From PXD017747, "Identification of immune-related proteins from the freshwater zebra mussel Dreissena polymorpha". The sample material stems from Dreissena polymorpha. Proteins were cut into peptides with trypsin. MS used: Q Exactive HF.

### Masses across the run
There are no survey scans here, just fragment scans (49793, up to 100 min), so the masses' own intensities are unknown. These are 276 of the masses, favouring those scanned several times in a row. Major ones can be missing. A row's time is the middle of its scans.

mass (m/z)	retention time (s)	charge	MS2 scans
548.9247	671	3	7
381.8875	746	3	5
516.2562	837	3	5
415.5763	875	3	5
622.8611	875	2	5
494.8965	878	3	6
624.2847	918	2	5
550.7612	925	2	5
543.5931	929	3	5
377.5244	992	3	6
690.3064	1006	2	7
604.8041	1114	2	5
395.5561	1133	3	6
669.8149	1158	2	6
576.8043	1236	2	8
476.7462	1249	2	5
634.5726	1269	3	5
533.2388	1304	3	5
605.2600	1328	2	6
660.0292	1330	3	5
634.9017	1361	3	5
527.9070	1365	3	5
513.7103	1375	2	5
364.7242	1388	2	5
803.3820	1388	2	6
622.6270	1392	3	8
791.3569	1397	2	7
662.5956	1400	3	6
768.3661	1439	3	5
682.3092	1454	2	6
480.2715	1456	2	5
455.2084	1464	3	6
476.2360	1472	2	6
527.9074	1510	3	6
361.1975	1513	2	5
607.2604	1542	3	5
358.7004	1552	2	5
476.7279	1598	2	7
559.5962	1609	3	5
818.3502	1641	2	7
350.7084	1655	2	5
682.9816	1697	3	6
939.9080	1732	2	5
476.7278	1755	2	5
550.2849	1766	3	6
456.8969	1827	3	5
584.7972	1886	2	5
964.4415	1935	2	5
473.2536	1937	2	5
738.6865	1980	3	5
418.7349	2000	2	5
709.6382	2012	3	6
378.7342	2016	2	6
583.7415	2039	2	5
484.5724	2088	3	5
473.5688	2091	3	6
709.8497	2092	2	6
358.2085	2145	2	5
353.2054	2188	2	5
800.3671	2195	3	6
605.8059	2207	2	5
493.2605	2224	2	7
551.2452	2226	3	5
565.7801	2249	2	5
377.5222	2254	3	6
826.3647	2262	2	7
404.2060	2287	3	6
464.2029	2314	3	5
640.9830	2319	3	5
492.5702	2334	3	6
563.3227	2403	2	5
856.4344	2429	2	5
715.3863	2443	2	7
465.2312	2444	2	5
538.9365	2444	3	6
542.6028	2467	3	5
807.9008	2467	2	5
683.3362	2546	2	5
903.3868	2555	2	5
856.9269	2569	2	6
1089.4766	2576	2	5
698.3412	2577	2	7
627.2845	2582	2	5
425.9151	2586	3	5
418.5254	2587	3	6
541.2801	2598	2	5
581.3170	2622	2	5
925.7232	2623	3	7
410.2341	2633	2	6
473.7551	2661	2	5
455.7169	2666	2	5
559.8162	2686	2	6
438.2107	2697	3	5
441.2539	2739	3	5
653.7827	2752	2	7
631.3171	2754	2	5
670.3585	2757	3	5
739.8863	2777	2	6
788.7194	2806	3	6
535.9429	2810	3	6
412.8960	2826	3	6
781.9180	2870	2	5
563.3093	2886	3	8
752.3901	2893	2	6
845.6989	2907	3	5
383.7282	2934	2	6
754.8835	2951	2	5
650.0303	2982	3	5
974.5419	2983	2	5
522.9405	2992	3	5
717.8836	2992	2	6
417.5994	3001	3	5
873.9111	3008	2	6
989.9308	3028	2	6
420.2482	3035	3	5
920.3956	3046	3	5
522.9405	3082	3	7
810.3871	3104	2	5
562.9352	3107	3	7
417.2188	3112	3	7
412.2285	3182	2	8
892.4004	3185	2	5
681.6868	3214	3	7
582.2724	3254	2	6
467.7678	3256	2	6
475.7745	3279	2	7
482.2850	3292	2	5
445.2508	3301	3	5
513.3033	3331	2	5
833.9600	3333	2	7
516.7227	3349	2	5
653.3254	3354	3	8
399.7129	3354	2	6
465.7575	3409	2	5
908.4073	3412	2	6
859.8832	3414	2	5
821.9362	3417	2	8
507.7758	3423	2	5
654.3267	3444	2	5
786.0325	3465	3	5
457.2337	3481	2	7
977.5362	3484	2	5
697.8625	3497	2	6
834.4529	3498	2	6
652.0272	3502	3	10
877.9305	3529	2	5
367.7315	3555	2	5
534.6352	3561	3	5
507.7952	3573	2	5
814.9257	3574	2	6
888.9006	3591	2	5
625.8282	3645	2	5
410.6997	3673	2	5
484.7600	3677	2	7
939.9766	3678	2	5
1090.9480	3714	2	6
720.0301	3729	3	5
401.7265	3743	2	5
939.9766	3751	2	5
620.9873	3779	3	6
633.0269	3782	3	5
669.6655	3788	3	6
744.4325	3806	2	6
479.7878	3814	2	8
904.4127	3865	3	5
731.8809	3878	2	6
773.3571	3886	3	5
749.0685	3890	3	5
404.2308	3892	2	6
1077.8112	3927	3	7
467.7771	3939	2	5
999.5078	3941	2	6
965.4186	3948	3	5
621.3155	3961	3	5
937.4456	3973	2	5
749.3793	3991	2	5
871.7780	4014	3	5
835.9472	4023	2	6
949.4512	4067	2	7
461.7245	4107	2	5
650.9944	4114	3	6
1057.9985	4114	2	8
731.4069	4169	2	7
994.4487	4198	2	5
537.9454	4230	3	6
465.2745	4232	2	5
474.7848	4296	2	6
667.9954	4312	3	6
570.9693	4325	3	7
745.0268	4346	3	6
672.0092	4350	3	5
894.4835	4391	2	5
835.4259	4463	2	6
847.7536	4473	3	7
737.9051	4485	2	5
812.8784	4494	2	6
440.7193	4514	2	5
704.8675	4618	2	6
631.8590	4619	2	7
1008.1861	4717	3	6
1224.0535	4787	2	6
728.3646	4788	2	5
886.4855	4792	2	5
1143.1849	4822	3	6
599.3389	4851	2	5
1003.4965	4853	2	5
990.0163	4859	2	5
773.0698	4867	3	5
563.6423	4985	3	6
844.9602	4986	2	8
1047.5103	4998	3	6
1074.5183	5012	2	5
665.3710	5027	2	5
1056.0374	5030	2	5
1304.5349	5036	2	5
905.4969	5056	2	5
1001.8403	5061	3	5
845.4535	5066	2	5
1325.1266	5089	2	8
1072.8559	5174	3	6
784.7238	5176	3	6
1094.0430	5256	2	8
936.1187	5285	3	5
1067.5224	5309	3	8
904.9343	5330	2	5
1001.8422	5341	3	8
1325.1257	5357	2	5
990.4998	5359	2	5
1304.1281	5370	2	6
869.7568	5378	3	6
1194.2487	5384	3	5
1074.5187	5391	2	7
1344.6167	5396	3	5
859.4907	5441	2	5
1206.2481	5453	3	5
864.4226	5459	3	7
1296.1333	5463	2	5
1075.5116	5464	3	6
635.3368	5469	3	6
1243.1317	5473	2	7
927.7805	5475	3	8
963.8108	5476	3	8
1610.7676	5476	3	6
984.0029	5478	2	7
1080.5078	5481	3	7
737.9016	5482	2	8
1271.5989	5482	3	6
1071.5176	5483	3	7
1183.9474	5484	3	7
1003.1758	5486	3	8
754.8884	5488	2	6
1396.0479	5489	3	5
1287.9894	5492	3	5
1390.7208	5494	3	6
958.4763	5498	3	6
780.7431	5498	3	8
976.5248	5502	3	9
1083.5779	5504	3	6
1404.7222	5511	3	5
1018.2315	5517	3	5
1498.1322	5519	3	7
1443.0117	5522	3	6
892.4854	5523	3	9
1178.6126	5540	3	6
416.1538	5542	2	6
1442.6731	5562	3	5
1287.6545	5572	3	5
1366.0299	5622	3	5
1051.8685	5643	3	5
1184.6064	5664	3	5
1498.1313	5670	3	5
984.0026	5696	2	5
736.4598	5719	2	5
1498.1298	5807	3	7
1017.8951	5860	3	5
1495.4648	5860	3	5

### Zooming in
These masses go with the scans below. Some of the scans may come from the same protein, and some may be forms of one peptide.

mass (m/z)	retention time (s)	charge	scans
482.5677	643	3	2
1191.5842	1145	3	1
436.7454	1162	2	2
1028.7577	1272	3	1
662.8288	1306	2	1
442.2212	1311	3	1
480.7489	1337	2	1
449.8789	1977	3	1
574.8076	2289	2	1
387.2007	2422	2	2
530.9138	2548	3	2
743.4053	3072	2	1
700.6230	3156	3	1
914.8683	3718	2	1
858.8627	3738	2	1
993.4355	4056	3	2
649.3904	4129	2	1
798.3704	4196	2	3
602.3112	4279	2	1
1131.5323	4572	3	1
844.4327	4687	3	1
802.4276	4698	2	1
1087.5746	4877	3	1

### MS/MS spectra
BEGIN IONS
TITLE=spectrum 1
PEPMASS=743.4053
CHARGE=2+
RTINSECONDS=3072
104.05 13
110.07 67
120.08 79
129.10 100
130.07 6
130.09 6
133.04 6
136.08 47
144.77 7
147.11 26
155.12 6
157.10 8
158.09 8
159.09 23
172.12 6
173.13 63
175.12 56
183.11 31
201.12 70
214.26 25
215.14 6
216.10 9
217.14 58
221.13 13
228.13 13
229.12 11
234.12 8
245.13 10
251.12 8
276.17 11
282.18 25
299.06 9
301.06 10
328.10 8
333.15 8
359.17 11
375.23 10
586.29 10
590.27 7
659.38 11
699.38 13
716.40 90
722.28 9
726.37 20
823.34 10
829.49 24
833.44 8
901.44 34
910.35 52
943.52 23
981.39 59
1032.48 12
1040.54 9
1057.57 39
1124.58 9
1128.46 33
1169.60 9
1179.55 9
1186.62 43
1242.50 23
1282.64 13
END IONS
Assignment: VTVENNLGNGIVTR
Posterior probability: 99%
Assigned peaks:
- 158.09: y1-NH3
- 173.13: a2
- 175.12: y1
- 183.11: b2-H2O
- 201.12: b2
- 276.17: y2
- 282.18: b3-H2O
- 375.23: y3
- 659.38: y6
- 699.38: y7-NH3
- 716.40: y7
- 829.49: y8
- 943.52: y9
- 1040.54: y10-NH3
- 1057.57: y10
- 1169.60: y11-NH3
- 1186.62: y11

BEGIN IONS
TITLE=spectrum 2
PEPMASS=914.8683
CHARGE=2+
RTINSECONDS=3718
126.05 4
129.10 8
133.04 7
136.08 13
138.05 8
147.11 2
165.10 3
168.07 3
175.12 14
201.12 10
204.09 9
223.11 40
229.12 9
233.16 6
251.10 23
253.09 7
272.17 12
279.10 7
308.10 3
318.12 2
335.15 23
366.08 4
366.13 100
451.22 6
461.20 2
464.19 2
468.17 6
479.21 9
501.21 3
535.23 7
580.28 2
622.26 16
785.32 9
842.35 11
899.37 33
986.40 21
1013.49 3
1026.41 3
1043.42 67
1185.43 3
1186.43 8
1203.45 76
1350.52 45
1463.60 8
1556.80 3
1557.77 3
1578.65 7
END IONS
Assignment: SYDLFC(+57.02)GSGGYSAEC(+57.02)R
Posterior probability: 99%
Assigned peaks:
- 133.04: imm. C(cam)
- 136.08: imm. Y
- 175.12: y1
- 201.12: int DL-CO
- 223.11: a2
- 229.12: int DL
- 251.10: b2
- 279.10: int YD
- 308.10: int FC(+57.02)
- 318.12: y2-NH3
- 335.15: y2
- 366.13: b3
- 461.20: b4-H2O
- 464.19: y3
- 479.21: b4
- 535.23: y4
- 622.26: y5
- 785.32: y6
- 842.35: y7
- 899.37: y8
- 986.40: y9
- 1043.42: y10
- 1186.43: y11-NH3
- 1203.45: y11
- 1350.52: y12
- 1463.60: y13

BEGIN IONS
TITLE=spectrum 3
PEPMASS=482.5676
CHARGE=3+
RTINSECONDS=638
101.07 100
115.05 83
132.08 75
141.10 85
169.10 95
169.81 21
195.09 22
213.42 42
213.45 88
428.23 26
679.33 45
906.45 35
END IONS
Assignment: GGQPAEGGLGGHGHSK
Posterior probability: 90%
Assigned peaks:
- 101.07: imm. Q
- 115.05: b2
- 428.23: y4
- 679.33: y7
- 906.45: y10

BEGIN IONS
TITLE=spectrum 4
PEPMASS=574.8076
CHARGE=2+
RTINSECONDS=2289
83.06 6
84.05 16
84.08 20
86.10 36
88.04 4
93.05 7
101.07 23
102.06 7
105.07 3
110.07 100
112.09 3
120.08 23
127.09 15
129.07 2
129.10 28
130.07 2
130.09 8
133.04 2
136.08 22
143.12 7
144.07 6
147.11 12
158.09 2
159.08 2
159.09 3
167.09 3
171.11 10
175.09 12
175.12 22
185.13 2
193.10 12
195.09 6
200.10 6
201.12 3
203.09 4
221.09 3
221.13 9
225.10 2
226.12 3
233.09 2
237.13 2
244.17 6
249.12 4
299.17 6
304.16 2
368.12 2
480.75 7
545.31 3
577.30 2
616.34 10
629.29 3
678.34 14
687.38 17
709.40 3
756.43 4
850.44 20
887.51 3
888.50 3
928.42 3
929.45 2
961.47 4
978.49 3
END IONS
Assignment: VAQYAAQLER
Posterior probability: 99%
Assigned peaks:
- 84.05: imm. E-H2O
- 86.10: imm. L/I
- 101.07: imm. Q
- 102.06: imm. E
- 112.09: imm. R-NH3
- 136.08: imm. Y
- 143.12: a2
- 158.09: y1-NH3
- 171.11: b2
- 175.12: y1
- 299.17: b3
- 304.16: y2
- 480.75: y8-H2O++
- 545.31: y4
- 616.34: y5
- 687.38: y6
- 850.44: y7
- 961.47: y8-NH3
- 978.49: y8

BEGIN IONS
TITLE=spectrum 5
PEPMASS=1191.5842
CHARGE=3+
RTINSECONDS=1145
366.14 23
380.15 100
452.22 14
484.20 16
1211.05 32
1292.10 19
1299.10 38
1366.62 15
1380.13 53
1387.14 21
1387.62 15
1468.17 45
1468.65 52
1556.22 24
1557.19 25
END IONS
Assignment: unknown

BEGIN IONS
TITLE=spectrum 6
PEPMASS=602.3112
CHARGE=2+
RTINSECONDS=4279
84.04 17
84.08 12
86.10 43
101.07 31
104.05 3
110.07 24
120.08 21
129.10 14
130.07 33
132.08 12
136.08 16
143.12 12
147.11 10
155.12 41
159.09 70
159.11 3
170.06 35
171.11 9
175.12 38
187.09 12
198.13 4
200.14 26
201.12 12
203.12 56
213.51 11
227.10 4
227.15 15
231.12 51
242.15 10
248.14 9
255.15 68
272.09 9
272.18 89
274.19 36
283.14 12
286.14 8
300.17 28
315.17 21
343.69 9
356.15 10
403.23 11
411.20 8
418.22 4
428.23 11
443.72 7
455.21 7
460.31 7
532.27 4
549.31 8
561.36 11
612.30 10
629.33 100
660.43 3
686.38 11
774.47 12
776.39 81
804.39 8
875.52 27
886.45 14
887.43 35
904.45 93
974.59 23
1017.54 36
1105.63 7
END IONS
Assignment: WLQFPEEVR
Posterior probability: 99%
Assigned peaks:
- 84.04: imm. E-H2O
- 86.10: imm. L/I
- 101.07: imm. Q
- 120.08: imm. F
- 159.09: imm. W
- 175.12: y1
- 227.10: int PE
- 242.15: int LQ
- 272.18: a2
- 274.19: y2
- 300.17: b2
- 315.17: y5++
- 356.15: int PEE
- 403.23: y3
- 411.20: b3-NH3
- 428.23: b3
- 443.72: y7-H2O++
- 455.21: int PEEV
- 532.27: y4
- 612.30: y5-NH3
- 629.33: y5
- 776.39: y6
- 886.45: y7-H2O
- 887.43: y7-NH3
- 904.45: y7
- 1017.54: y8

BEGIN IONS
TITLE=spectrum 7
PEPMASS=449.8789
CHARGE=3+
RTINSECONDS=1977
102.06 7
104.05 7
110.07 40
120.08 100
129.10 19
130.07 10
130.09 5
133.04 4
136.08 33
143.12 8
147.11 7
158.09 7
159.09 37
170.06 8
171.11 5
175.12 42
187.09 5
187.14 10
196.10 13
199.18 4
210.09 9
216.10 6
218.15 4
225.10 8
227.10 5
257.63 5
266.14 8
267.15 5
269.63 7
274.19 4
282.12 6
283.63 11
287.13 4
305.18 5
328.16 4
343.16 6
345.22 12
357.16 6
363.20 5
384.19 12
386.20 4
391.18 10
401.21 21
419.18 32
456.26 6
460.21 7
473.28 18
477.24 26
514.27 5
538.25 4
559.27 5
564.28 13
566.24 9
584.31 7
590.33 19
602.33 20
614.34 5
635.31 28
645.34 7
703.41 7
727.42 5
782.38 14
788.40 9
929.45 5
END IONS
Assignment: HSGHFFAYPER
Posterior probability: 99%
Assigned peaks:
- 102.06: imm. E
- 110.07: imm. H
- 120.08: imm. F
- 136.08: imm. Y
- 158.09: y1-NH3
- 175.12: y1
- 210.09: b4++
- 225.10: b2
- 227.10: int PE
- 282.12: b3
- 283.63: b5++
- 287.13: y2-NH3
- 357.16: b6++
- 384.19: y3-NH3
- 391.18: a4
- 401.21: y3
- 419.18: b4
- 538.25: a5
- 564.28: y4
- 566.24: b5
- 635.31: y5
- 782.38: y6
- 929.45: y7

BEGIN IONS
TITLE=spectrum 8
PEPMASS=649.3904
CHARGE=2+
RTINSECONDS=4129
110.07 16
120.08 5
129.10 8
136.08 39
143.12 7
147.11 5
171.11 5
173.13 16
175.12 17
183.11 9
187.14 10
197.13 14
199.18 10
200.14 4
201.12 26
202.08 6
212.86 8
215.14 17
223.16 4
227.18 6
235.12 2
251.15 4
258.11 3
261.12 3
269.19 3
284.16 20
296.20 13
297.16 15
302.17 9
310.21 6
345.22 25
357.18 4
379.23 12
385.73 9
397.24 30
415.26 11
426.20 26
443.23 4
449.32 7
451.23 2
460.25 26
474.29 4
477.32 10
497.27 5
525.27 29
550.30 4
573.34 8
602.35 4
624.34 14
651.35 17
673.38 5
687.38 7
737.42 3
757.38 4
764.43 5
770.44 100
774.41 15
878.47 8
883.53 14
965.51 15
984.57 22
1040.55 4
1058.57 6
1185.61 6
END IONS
Assignment: LSITLPAQEVVK
Posterior probability: 99%
Assigned peaks:
- 129.10: y1-H2O
- 147.11: y1
- 173.13: a2
- 183.11: b2-H2O
- 201.12: b2
- 284.16: int SIT-H2O
- 296.20: b3-H2O
- 297.16: int PAQ
- 302.17: int SIT
- 357.18: int QEV
- 385.73: y7++
- 397.24: b4-H2O
- 415.26: b4
- 426.20: int PAQE
- 474.29: y4
- 525.27: int PAQEV
- 602.35: y5
- 624.34: int PAQEVV
- 673.38: y6
- 770.44: y7
- 883.53: y8
- 984.57: y9
Another precursor seems to contribute: LGYSNLTVFER (2+), giving b2 171.11, y1 175.12, y3 451.23, y4 550.30, y5 651.35, y6 764.43, y7 878.47, y8 965.51

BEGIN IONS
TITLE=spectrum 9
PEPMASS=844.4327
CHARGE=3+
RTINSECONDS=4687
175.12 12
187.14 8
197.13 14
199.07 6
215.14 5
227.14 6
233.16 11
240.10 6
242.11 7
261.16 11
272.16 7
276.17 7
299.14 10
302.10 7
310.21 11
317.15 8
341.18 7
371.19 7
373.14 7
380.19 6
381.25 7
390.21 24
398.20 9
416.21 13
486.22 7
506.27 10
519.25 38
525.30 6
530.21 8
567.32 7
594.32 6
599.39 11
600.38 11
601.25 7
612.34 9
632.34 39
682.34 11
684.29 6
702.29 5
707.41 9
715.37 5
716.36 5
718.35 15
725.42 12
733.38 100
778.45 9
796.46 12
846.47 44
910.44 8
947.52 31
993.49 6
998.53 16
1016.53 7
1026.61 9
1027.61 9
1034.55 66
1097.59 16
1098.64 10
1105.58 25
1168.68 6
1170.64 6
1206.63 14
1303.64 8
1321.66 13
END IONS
Assignment: none found

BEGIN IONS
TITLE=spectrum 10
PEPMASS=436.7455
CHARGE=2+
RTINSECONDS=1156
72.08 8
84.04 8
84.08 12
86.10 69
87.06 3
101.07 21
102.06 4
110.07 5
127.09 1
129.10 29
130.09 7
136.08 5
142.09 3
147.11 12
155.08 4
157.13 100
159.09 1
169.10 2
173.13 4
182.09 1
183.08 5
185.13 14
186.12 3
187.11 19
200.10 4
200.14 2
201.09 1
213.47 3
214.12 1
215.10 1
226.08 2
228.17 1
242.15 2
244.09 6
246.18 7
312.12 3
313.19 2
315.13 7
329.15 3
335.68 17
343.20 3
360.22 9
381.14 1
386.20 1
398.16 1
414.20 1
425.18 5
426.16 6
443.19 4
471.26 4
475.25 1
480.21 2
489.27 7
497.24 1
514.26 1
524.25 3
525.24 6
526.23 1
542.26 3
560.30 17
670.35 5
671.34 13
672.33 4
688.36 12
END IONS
Assignment: AIQAENVK
Posterior probability: 99%
Assigned peaks:
- 72.08: imm. V
- 84.04: imm. E-H2O
- 84.08: imm. K-NH3
- 86.10: imm. L/I
- 87.06: imm. N
- 101.07: imm. Q
- 102.06: imm. E
- 129.10: y1-H2O
- 130.09: y1-NH3
- 147.11: y1
- 157.13: a2
- 183.08: int AE-H2O
- 185.13: b2
- 186.12: int NV-CO
- 200.10: int QA
- 201.09: int AE
- 214.12: int NV
- 226.08: int EN-H2O
- 228.17: y2-H2O
- 242.15: int IQ
- 244.09: int EN
- 246.18: y2
- 313.19: b3
- 315.13: int AEN
- 329.15: int QAE
- 335.68: y6-H2O++
- 343.20: y3-NH3
- 360.22: y3
- 414.20: int AENV
- 443.19: int QAEN
- 471.26: y4-H2O
- 489.27: y4
- 560.30: y5
- 670.35: y6-H2O
- 671.34: y6-NH3
- 688.36: y6

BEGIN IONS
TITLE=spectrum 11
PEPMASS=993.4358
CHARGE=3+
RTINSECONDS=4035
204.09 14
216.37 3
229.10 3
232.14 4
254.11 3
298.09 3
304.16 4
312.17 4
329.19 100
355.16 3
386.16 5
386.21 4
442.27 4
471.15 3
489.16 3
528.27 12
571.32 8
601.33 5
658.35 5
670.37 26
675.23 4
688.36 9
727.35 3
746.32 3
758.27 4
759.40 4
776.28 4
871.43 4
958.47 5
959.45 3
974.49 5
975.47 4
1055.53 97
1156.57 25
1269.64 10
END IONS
Assignment: GGDGSDWTGSC(+57.02)GTGGTAGQLTPSSNPMIPGR
Posterior probability: 90%
Assigned peaks:
- 229.10: int PM
- 232.14: y2
- 312.17: y3-NH3
- 329.19: y3
- 386.16: int PSSN
- 442.27: y4
- 471.15: b6-H2O
- 489.16: b6
- 528.27: y10++
- 670.37: y6
- 675.23: b7
- 758.27: b8-H2O
- 776.28: b8
- 871.43: y8
- 958.47: y9
- 1055.53: y10
- 1156.57: y11
- 1269.64: y12

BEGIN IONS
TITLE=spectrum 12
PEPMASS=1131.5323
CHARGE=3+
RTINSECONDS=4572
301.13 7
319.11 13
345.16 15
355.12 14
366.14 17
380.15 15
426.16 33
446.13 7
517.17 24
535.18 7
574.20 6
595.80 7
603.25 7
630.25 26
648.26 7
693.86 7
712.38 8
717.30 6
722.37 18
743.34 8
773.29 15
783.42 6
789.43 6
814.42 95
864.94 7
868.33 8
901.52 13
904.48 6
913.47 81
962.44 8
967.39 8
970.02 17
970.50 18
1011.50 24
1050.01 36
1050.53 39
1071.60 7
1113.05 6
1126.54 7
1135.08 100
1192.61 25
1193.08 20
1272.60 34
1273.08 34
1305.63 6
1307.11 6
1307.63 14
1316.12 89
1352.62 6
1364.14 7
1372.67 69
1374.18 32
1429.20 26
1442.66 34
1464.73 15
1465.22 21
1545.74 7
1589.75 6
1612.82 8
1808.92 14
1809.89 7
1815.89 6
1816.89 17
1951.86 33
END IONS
Assignment: ESSC(+57.02)ALLSC(+57.02)DGIC(+57.02)LPTPSGPVC(+57.02)EEQVITRR as its M+1 isotope
Posterior probability: 99%
Assigned peaks:
- 319.11: int SC(+57.02)A
- 345.16: int C(+57.02)AL
- 446.13: b4-H2O
- 517.17: b5-H2O
- 535.18: b5
- 595.80: y9++
- 630.25: b6-H2O
- 648.26: b6
- 693.86: y11++
- 722.37: y12++
- 743.34: b7-H2O
- 814.42: y14++
- 864.94: y15++
- 901.52: y7
- 904.48: y16-H2O++
- 913.47: y16++
- 970.02: y17++
- 1050.01: y18++
- 1135.08: y20++
- 1192.61: y21++
- 1272.60: y22++
- 1307.11: y23-H2O++
- 1307.63: y23-NH3++
- 1316.12: y23++
- 1364.14: y24-NH3++
- 1372.67: y24++
- 1429.20: y25++
- 1464.73: y26++
- 1808.92: y16-NH3

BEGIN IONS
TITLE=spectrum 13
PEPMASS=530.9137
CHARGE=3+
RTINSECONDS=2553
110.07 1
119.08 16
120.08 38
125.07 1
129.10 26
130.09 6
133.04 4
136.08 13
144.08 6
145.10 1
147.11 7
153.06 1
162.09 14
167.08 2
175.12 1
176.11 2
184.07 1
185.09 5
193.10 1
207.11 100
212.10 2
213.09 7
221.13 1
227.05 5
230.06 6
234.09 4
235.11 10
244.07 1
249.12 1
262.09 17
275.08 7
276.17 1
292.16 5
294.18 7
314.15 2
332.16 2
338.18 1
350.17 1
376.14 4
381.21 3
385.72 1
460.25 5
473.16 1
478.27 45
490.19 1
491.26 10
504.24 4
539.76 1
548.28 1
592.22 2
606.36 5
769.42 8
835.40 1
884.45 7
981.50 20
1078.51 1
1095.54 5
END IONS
Assignment: none found

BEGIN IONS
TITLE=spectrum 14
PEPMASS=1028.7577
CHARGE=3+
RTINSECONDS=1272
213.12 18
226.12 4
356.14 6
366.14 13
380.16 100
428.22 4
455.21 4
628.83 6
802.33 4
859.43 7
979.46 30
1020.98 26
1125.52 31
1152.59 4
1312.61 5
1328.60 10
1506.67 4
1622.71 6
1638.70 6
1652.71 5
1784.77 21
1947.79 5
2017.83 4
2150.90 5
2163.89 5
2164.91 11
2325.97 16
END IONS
Assignment: not identified

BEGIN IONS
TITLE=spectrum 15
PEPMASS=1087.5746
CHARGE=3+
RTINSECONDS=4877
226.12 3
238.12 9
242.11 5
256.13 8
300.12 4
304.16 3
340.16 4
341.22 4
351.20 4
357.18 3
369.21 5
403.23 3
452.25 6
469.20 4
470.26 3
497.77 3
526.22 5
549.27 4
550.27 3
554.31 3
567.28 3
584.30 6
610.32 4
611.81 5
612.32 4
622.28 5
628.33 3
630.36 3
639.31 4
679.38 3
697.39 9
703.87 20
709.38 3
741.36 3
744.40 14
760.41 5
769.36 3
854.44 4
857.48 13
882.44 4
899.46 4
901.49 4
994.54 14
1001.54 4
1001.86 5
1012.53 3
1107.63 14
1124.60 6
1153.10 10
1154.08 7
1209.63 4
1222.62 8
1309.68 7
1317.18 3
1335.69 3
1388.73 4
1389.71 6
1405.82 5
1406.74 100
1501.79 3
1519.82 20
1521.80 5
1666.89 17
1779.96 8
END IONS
Assignment: TSAPGTITNLGPQNELFLPSDLHINNLVER
Posterior probability: 90%
Assigned peaks:
- 226.12: int PQ
- 238.12: int SAP-H2O
- 242.11: b3-H2O
- 256.13: int SAP
- 300.12: int PSD
- 304.16: y2
- 340.16: int PQN
- 357.18: b4
- 369.21: int PGTI
- 403.23: y3
- 469.20: int PQNE
- 470.26: int PGTIT
- 497.77: y8++
- 554.31: y9++
- 584.30: int PGTITN
- 610.32: b7-H2O
- 628.33: b7
- 630.36: y5
- 703.87: y12++
- 744.40: y6
- 760.41: y13++
- 857.48: y7
- 994.54: y8
- 1107.63: y9
- 1124.60: y19++
- 1153.10: y20++
- 1209.63: y21++
- 1309.68: y11
- 1317.18: y23++
- 1388.73: y12-H2O
- 1389.71: y12-NH3
- 1406.74: y12
- 1519.82: y13
- 1666.89: y14
- 1779.96: y15

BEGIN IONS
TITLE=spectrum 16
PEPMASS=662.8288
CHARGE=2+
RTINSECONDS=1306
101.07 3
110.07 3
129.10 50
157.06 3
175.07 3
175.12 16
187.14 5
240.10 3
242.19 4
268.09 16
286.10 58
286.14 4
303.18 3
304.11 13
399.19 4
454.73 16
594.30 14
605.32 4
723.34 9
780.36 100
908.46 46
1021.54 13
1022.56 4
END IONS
Assignment: DSTLKGEYQQR
Posterior probability: 99%
Assigned peaks:
- 101.07: imm. Q
- 175.07: a2
- 175.12: y1
- 242.19: int LK
- 286.10: b3-H2O
- 303.18: y2
- 304.11: b3
- 399.19: b4-H2O
- 454.73: y7++
- 594.30: y4
- 605.32: y10++
- 723.34: y5
- 780.36: y6
- 908.46: y7
- 1021.54: y8

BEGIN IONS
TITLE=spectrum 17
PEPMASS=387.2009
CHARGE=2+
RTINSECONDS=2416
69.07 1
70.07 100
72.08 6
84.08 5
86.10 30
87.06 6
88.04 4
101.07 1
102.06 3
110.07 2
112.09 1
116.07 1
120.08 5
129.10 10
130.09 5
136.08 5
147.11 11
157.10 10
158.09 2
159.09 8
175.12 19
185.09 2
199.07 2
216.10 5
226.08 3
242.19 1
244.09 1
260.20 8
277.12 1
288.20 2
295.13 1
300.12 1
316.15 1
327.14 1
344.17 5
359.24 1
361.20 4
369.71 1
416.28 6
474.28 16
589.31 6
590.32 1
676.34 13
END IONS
Assignment: no reliable match

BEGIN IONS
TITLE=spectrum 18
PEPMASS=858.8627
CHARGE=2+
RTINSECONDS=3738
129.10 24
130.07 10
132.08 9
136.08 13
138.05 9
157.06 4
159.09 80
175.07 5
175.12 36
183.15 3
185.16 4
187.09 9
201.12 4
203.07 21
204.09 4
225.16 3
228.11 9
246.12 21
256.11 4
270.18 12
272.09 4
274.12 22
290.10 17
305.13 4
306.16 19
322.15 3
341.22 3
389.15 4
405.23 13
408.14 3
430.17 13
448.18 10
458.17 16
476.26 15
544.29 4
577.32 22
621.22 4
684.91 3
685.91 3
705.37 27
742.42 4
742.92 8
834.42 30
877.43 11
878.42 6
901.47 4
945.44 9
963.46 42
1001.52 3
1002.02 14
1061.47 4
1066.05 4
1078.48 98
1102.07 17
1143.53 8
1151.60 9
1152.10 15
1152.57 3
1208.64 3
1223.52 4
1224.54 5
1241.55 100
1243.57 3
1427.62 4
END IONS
Assignment: SDSWYDEEQTAVMR
Posterior probability: 99%
Assigned peaks:
- 136.08: imm. Y
- 159.09: imm. W
- 175.07: a2
- 175.12: y1
- 203.07: b2
- 246.12: int SW-CO
- 256.11: int SW-H2O
- 272.09: b3-H2O
- 274.12: int SW
- 290.10: b3
- 306.16: y2
- 389.15: int DSW
- 405.23: y3
- 408.14: int YDE
- 458.17: b4-H2O
- 476.26: y4
- 577.32: y5
- 621.22: b5-H2O
- 705.37: y6
- 834.42: y7
- 945.44: y8-H2O
- 963.46: y8
- 1061.47: y9-NH3
- 1078.48: y9
- 1223.52: y10-H2O
- 1241.55: y10
- 1427.62: y11

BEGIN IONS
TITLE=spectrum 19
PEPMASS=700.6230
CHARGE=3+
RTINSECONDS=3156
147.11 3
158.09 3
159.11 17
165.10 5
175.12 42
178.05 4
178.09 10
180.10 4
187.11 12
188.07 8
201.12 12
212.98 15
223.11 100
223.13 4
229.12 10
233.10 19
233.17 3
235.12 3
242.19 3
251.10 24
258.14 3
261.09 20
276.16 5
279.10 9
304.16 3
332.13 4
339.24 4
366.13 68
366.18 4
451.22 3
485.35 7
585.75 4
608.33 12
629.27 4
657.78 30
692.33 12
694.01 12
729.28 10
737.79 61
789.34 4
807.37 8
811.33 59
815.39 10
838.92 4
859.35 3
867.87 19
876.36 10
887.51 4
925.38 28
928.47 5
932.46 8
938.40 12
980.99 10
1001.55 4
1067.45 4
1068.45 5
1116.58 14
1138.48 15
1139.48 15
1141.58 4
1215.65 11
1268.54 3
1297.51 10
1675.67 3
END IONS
Compared with scan 2, the neutral mass is about 271.13 Da heavier. Recurring here: scan 2's b2, b3 and y1.
Assignment: SYDLFC(+57.02)GSGGYSAEC(+57.02)RDR
Posterior probability: 90%
Assigned peaks:
- 158.09: y1-NH3
- 175.12: y1
- 201.12: int DL-CO
- 223.11: a2
- 229.12: int DL
- 233.10: b2-H2O
- 251.10: b2
- 279.10: int YD
- 366.13: b3
- 585.75: y10++
- 629.27: y11++
- 657.78: y12++
- 729.28: y13-NH3++
- 737.79: y13++
- 789.34: y6-NH3
- 811.33: y14++
- 859.35: y15-NH3++
- 867.87: y15++
- 876.36: y7-NH3
- 925.38: y16++
- 1297.51: y12-NH3

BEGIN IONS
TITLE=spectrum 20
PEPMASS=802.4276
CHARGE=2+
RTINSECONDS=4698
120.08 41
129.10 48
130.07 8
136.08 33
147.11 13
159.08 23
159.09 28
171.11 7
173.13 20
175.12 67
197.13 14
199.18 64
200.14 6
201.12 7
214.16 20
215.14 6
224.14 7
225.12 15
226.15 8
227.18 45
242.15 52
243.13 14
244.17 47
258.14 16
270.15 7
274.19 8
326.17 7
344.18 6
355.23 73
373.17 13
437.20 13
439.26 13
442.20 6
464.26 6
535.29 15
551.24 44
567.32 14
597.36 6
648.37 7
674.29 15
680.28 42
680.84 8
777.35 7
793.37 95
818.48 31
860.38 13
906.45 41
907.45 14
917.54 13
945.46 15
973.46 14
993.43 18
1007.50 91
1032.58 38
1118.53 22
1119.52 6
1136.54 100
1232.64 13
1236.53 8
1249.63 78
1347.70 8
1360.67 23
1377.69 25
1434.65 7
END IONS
Assignment: ILQLETIIESSSDR
Posterior probability: 99%
Assigned peaks:
- 175.12: y1
- 197.13: int TI-H2O
- 199.18: a2
- 214.16: int LQ-CO
- 215.14: int TI
- 225.12: int LE-H2O
- 227.18: b2
- 242.15: int LQ
- 243.13: int LE
- 326.17: int LET-H2O
- 344.18: int LET
- 355.23: b3
- 551.24: y5
- 597.36: b5
- 793.37: y7
- 906.45: y8
- 1007.50: y9
- 1118.53: y10-H2O
- 1119.52: y10-NH3
- 1136.54: y10
- 1249.63: y11
- 1360.67: y12-NH3
- 1377.69: y12
Another precursor seems to contribute: DRC(+57.02)LEWLPTGWSEEDC(+57.02)VVR (3+), giving y2 274.19, b5 674.29, y6 777.35, b6 860.38, b7 973.46, y8 993.43, y10 1236.53

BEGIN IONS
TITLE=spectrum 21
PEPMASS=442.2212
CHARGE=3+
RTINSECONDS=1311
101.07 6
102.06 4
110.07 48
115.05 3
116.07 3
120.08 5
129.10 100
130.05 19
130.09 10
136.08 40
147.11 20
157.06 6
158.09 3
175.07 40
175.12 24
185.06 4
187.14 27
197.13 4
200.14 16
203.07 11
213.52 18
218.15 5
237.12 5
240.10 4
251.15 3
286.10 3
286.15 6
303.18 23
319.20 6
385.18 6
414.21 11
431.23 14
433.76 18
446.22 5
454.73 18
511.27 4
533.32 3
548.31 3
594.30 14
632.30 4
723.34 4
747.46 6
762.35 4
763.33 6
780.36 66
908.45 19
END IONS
Same neutral mass as scan 16, in a different charge state and at about the same time. Shared peaks include scan 16's y1, y2, y4, y5, y6, y7 and y7++.
Assignment: DSTLKGEYQQR
Posterior probability: 99%
Assigned peaks:
- 101.07: imm. Q
- 102.06: imm. E
- 136.08: imm. Y
- 158.09: y1-NH3
- 175.07: a2
- 175.12: y1
- 185.06: b2-H2O
- 203.07: b2
- 286.10: b3-H2O
- 286.15: y2-NH3
- 303.18: y2
- 414.21: y3-NH3
- 431.23: y3
- 446.22: y7-NH3++
- 454.73: y7++
- 594.30: y4
- 723.34: y5
- 762.35: y6-H2O
- 763.33: y6-NH3
- 780.36: y6
- 908.45: y7

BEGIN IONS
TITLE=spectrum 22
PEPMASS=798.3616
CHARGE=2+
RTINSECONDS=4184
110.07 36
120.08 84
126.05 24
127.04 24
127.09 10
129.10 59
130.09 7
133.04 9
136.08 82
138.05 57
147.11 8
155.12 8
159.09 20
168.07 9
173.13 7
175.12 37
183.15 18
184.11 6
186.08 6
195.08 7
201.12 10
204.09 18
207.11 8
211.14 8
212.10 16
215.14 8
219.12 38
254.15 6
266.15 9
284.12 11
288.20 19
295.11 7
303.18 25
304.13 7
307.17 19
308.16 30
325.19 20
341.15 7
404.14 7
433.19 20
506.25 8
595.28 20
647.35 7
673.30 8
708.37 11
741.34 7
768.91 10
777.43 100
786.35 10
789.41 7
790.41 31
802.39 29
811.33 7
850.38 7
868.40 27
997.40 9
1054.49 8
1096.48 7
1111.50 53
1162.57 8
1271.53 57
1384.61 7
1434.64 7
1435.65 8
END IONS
Assignment: NPLC(+57.02)GWC(+57.02)IYEQR
Posterior probability: 99%
Assigned peaks:
- 133.04: imm. C(cam)
- 136.08: imm. Y
- 159.09: imm. W
- 175.12: y1
- 184.11: a2
- 195.08: b2-NH3
- 212.10: b2
- 303.18: y2
- 307.17: b3-H2O
- 308.16: b3-NH3
- 325.19: b3
- 404.14: int C(+57.02)GW
- 595.28: y4
- 708.37: y5
- 741.34: y11++
- 850.38: y6-H2O
- 868.40: y6
- 1111.50: y8
- 1271.53: y9
- 1384.61: y10

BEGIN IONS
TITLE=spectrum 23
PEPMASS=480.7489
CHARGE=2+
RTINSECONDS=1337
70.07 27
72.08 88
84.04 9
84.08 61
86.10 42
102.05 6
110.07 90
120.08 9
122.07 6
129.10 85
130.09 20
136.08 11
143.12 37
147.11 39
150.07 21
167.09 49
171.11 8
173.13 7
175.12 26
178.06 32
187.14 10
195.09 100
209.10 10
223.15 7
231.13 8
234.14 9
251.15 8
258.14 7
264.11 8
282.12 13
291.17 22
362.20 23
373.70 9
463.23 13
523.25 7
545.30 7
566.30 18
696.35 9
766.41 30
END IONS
Assignment: GHSLGFAGSK
Posterior probability: 99%
Assigned peaks:
- 84.08: imm. K-NH3
- 86.10: imm. L/I
- 110.07: imm. H
- 120.08: imm. F
- 129.10: y1-H2O
- 130.09: y1-NH3
- 143.12: int LG-CO
- 147.11: y1
- 167.09: a2
- 171.11: int LG
- 195.09: b2
- 234.14: y2
- 258.14: int SLG
- 264.11: b3-H2O
- 282.12: b3
- 291.17: y3
- 362.20: y4
- 566.30: y6
- 766.41: y8

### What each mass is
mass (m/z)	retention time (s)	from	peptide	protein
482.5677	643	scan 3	GGQPAEGGLGGHGHSK	Sushi domain-containing protein (A0A9D4RI95)
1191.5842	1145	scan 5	unlabelled	-
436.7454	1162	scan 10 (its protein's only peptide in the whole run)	AIQAENVK	Uncharacterized protein (A0A9D4GIL1) (rests on one peptide)
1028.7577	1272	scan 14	unlabelled	-
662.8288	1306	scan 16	DSTLKGEYQQR	Importin N-terminal domain-containing protein (A0A9D4IFS8)
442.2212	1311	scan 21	DSTLKGEYQQR	Importin N-terminal domain-containing protein (A0A9D4IFS8)
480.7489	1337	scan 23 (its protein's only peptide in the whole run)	GHSLGFAGSK	Uncharacterized protein (A0A9D4N1Q0) (rests on one peptide)
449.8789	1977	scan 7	HSGHFFAYPER	Sushi domain-containing protein (A0A9D4RI95)
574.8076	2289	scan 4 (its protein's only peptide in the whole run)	VAQYAAQLER	Alpha-soluble NSF attachment protein (A0A9D4R8J9) (rests on one peptide)
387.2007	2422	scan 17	unlabelled	-
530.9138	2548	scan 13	unlabelled	-
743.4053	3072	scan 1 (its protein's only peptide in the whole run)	VTVENNLGNGIVTR	SRCR domain-containing protein (A0A9D4IAR4) (rests on one peptide)
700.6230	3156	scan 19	SYDLFC(+57.02)GSGGYSAEC(+57.02)RDR	Sushi domain-containing protein (A0A9D4RI95)
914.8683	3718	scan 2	SYDLFC(+57.02)GSGGYSAEC(+57.02)R	Sushi domain-containing protein (A0A9D4RI95)
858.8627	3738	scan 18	SDSWYDEEQTAVMR	Sushi domain-containing protein (A0A9D4RI95)
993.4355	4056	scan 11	GGDGSDWTGSC(+57.02)GTGGTAGQLTPSSNPMIPGR	Sushi domain-containing protein (A0A9D4RI95)
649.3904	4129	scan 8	LSITLPAQEVVK	Sushi domain-containing protein (A0A9D4RI95)
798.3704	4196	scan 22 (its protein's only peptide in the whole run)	NPLC(+57.02)GWC(+57.02)IYEQR	Sema domain-containing protein (A0A9D4MFJ9) (rests on one peptide)
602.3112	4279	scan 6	WLQFPEEVR	Importin N-terminal domain-containing protein (A0A9D4IFS8)
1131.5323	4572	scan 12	ESSC(+57.02)ALLSC(+57.02)DGIC(+57.02)LPTPSGPVC(+57.02)EEQVITRR as its M+1 isotope	Sushi domain-containing protein (A0A9D4RI95)
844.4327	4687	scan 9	unlabelled	-
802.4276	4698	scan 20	ILQLETIIESSSDR	Importin N-terminal domain-containing protein (A0A9D4IFS8)
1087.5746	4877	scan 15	TSAPGTITNLGPQNELFLPSDLHINNLVER	Sushi domain-containing protein (A0A9D4RI95)

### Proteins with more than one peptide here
- Scans 2, 3, 7, 8, 11, 12, 15, 18 and 19: 9 peptides of Sushi domain-containing protein (DPMN_031693, A0A9D4RI95). These scans cover residues 35-48, 91-120, 122-151, 238-248, 295-359 and 409-420 of its 466 residues.
- Scans 6, 16, 20 and 21: 3 peptides of Importin N-terminal domain-containing protein (DPMN_172139, A0A9D4IFS8). These scans cover residues 69-88 and 561-574 of its 879 residues.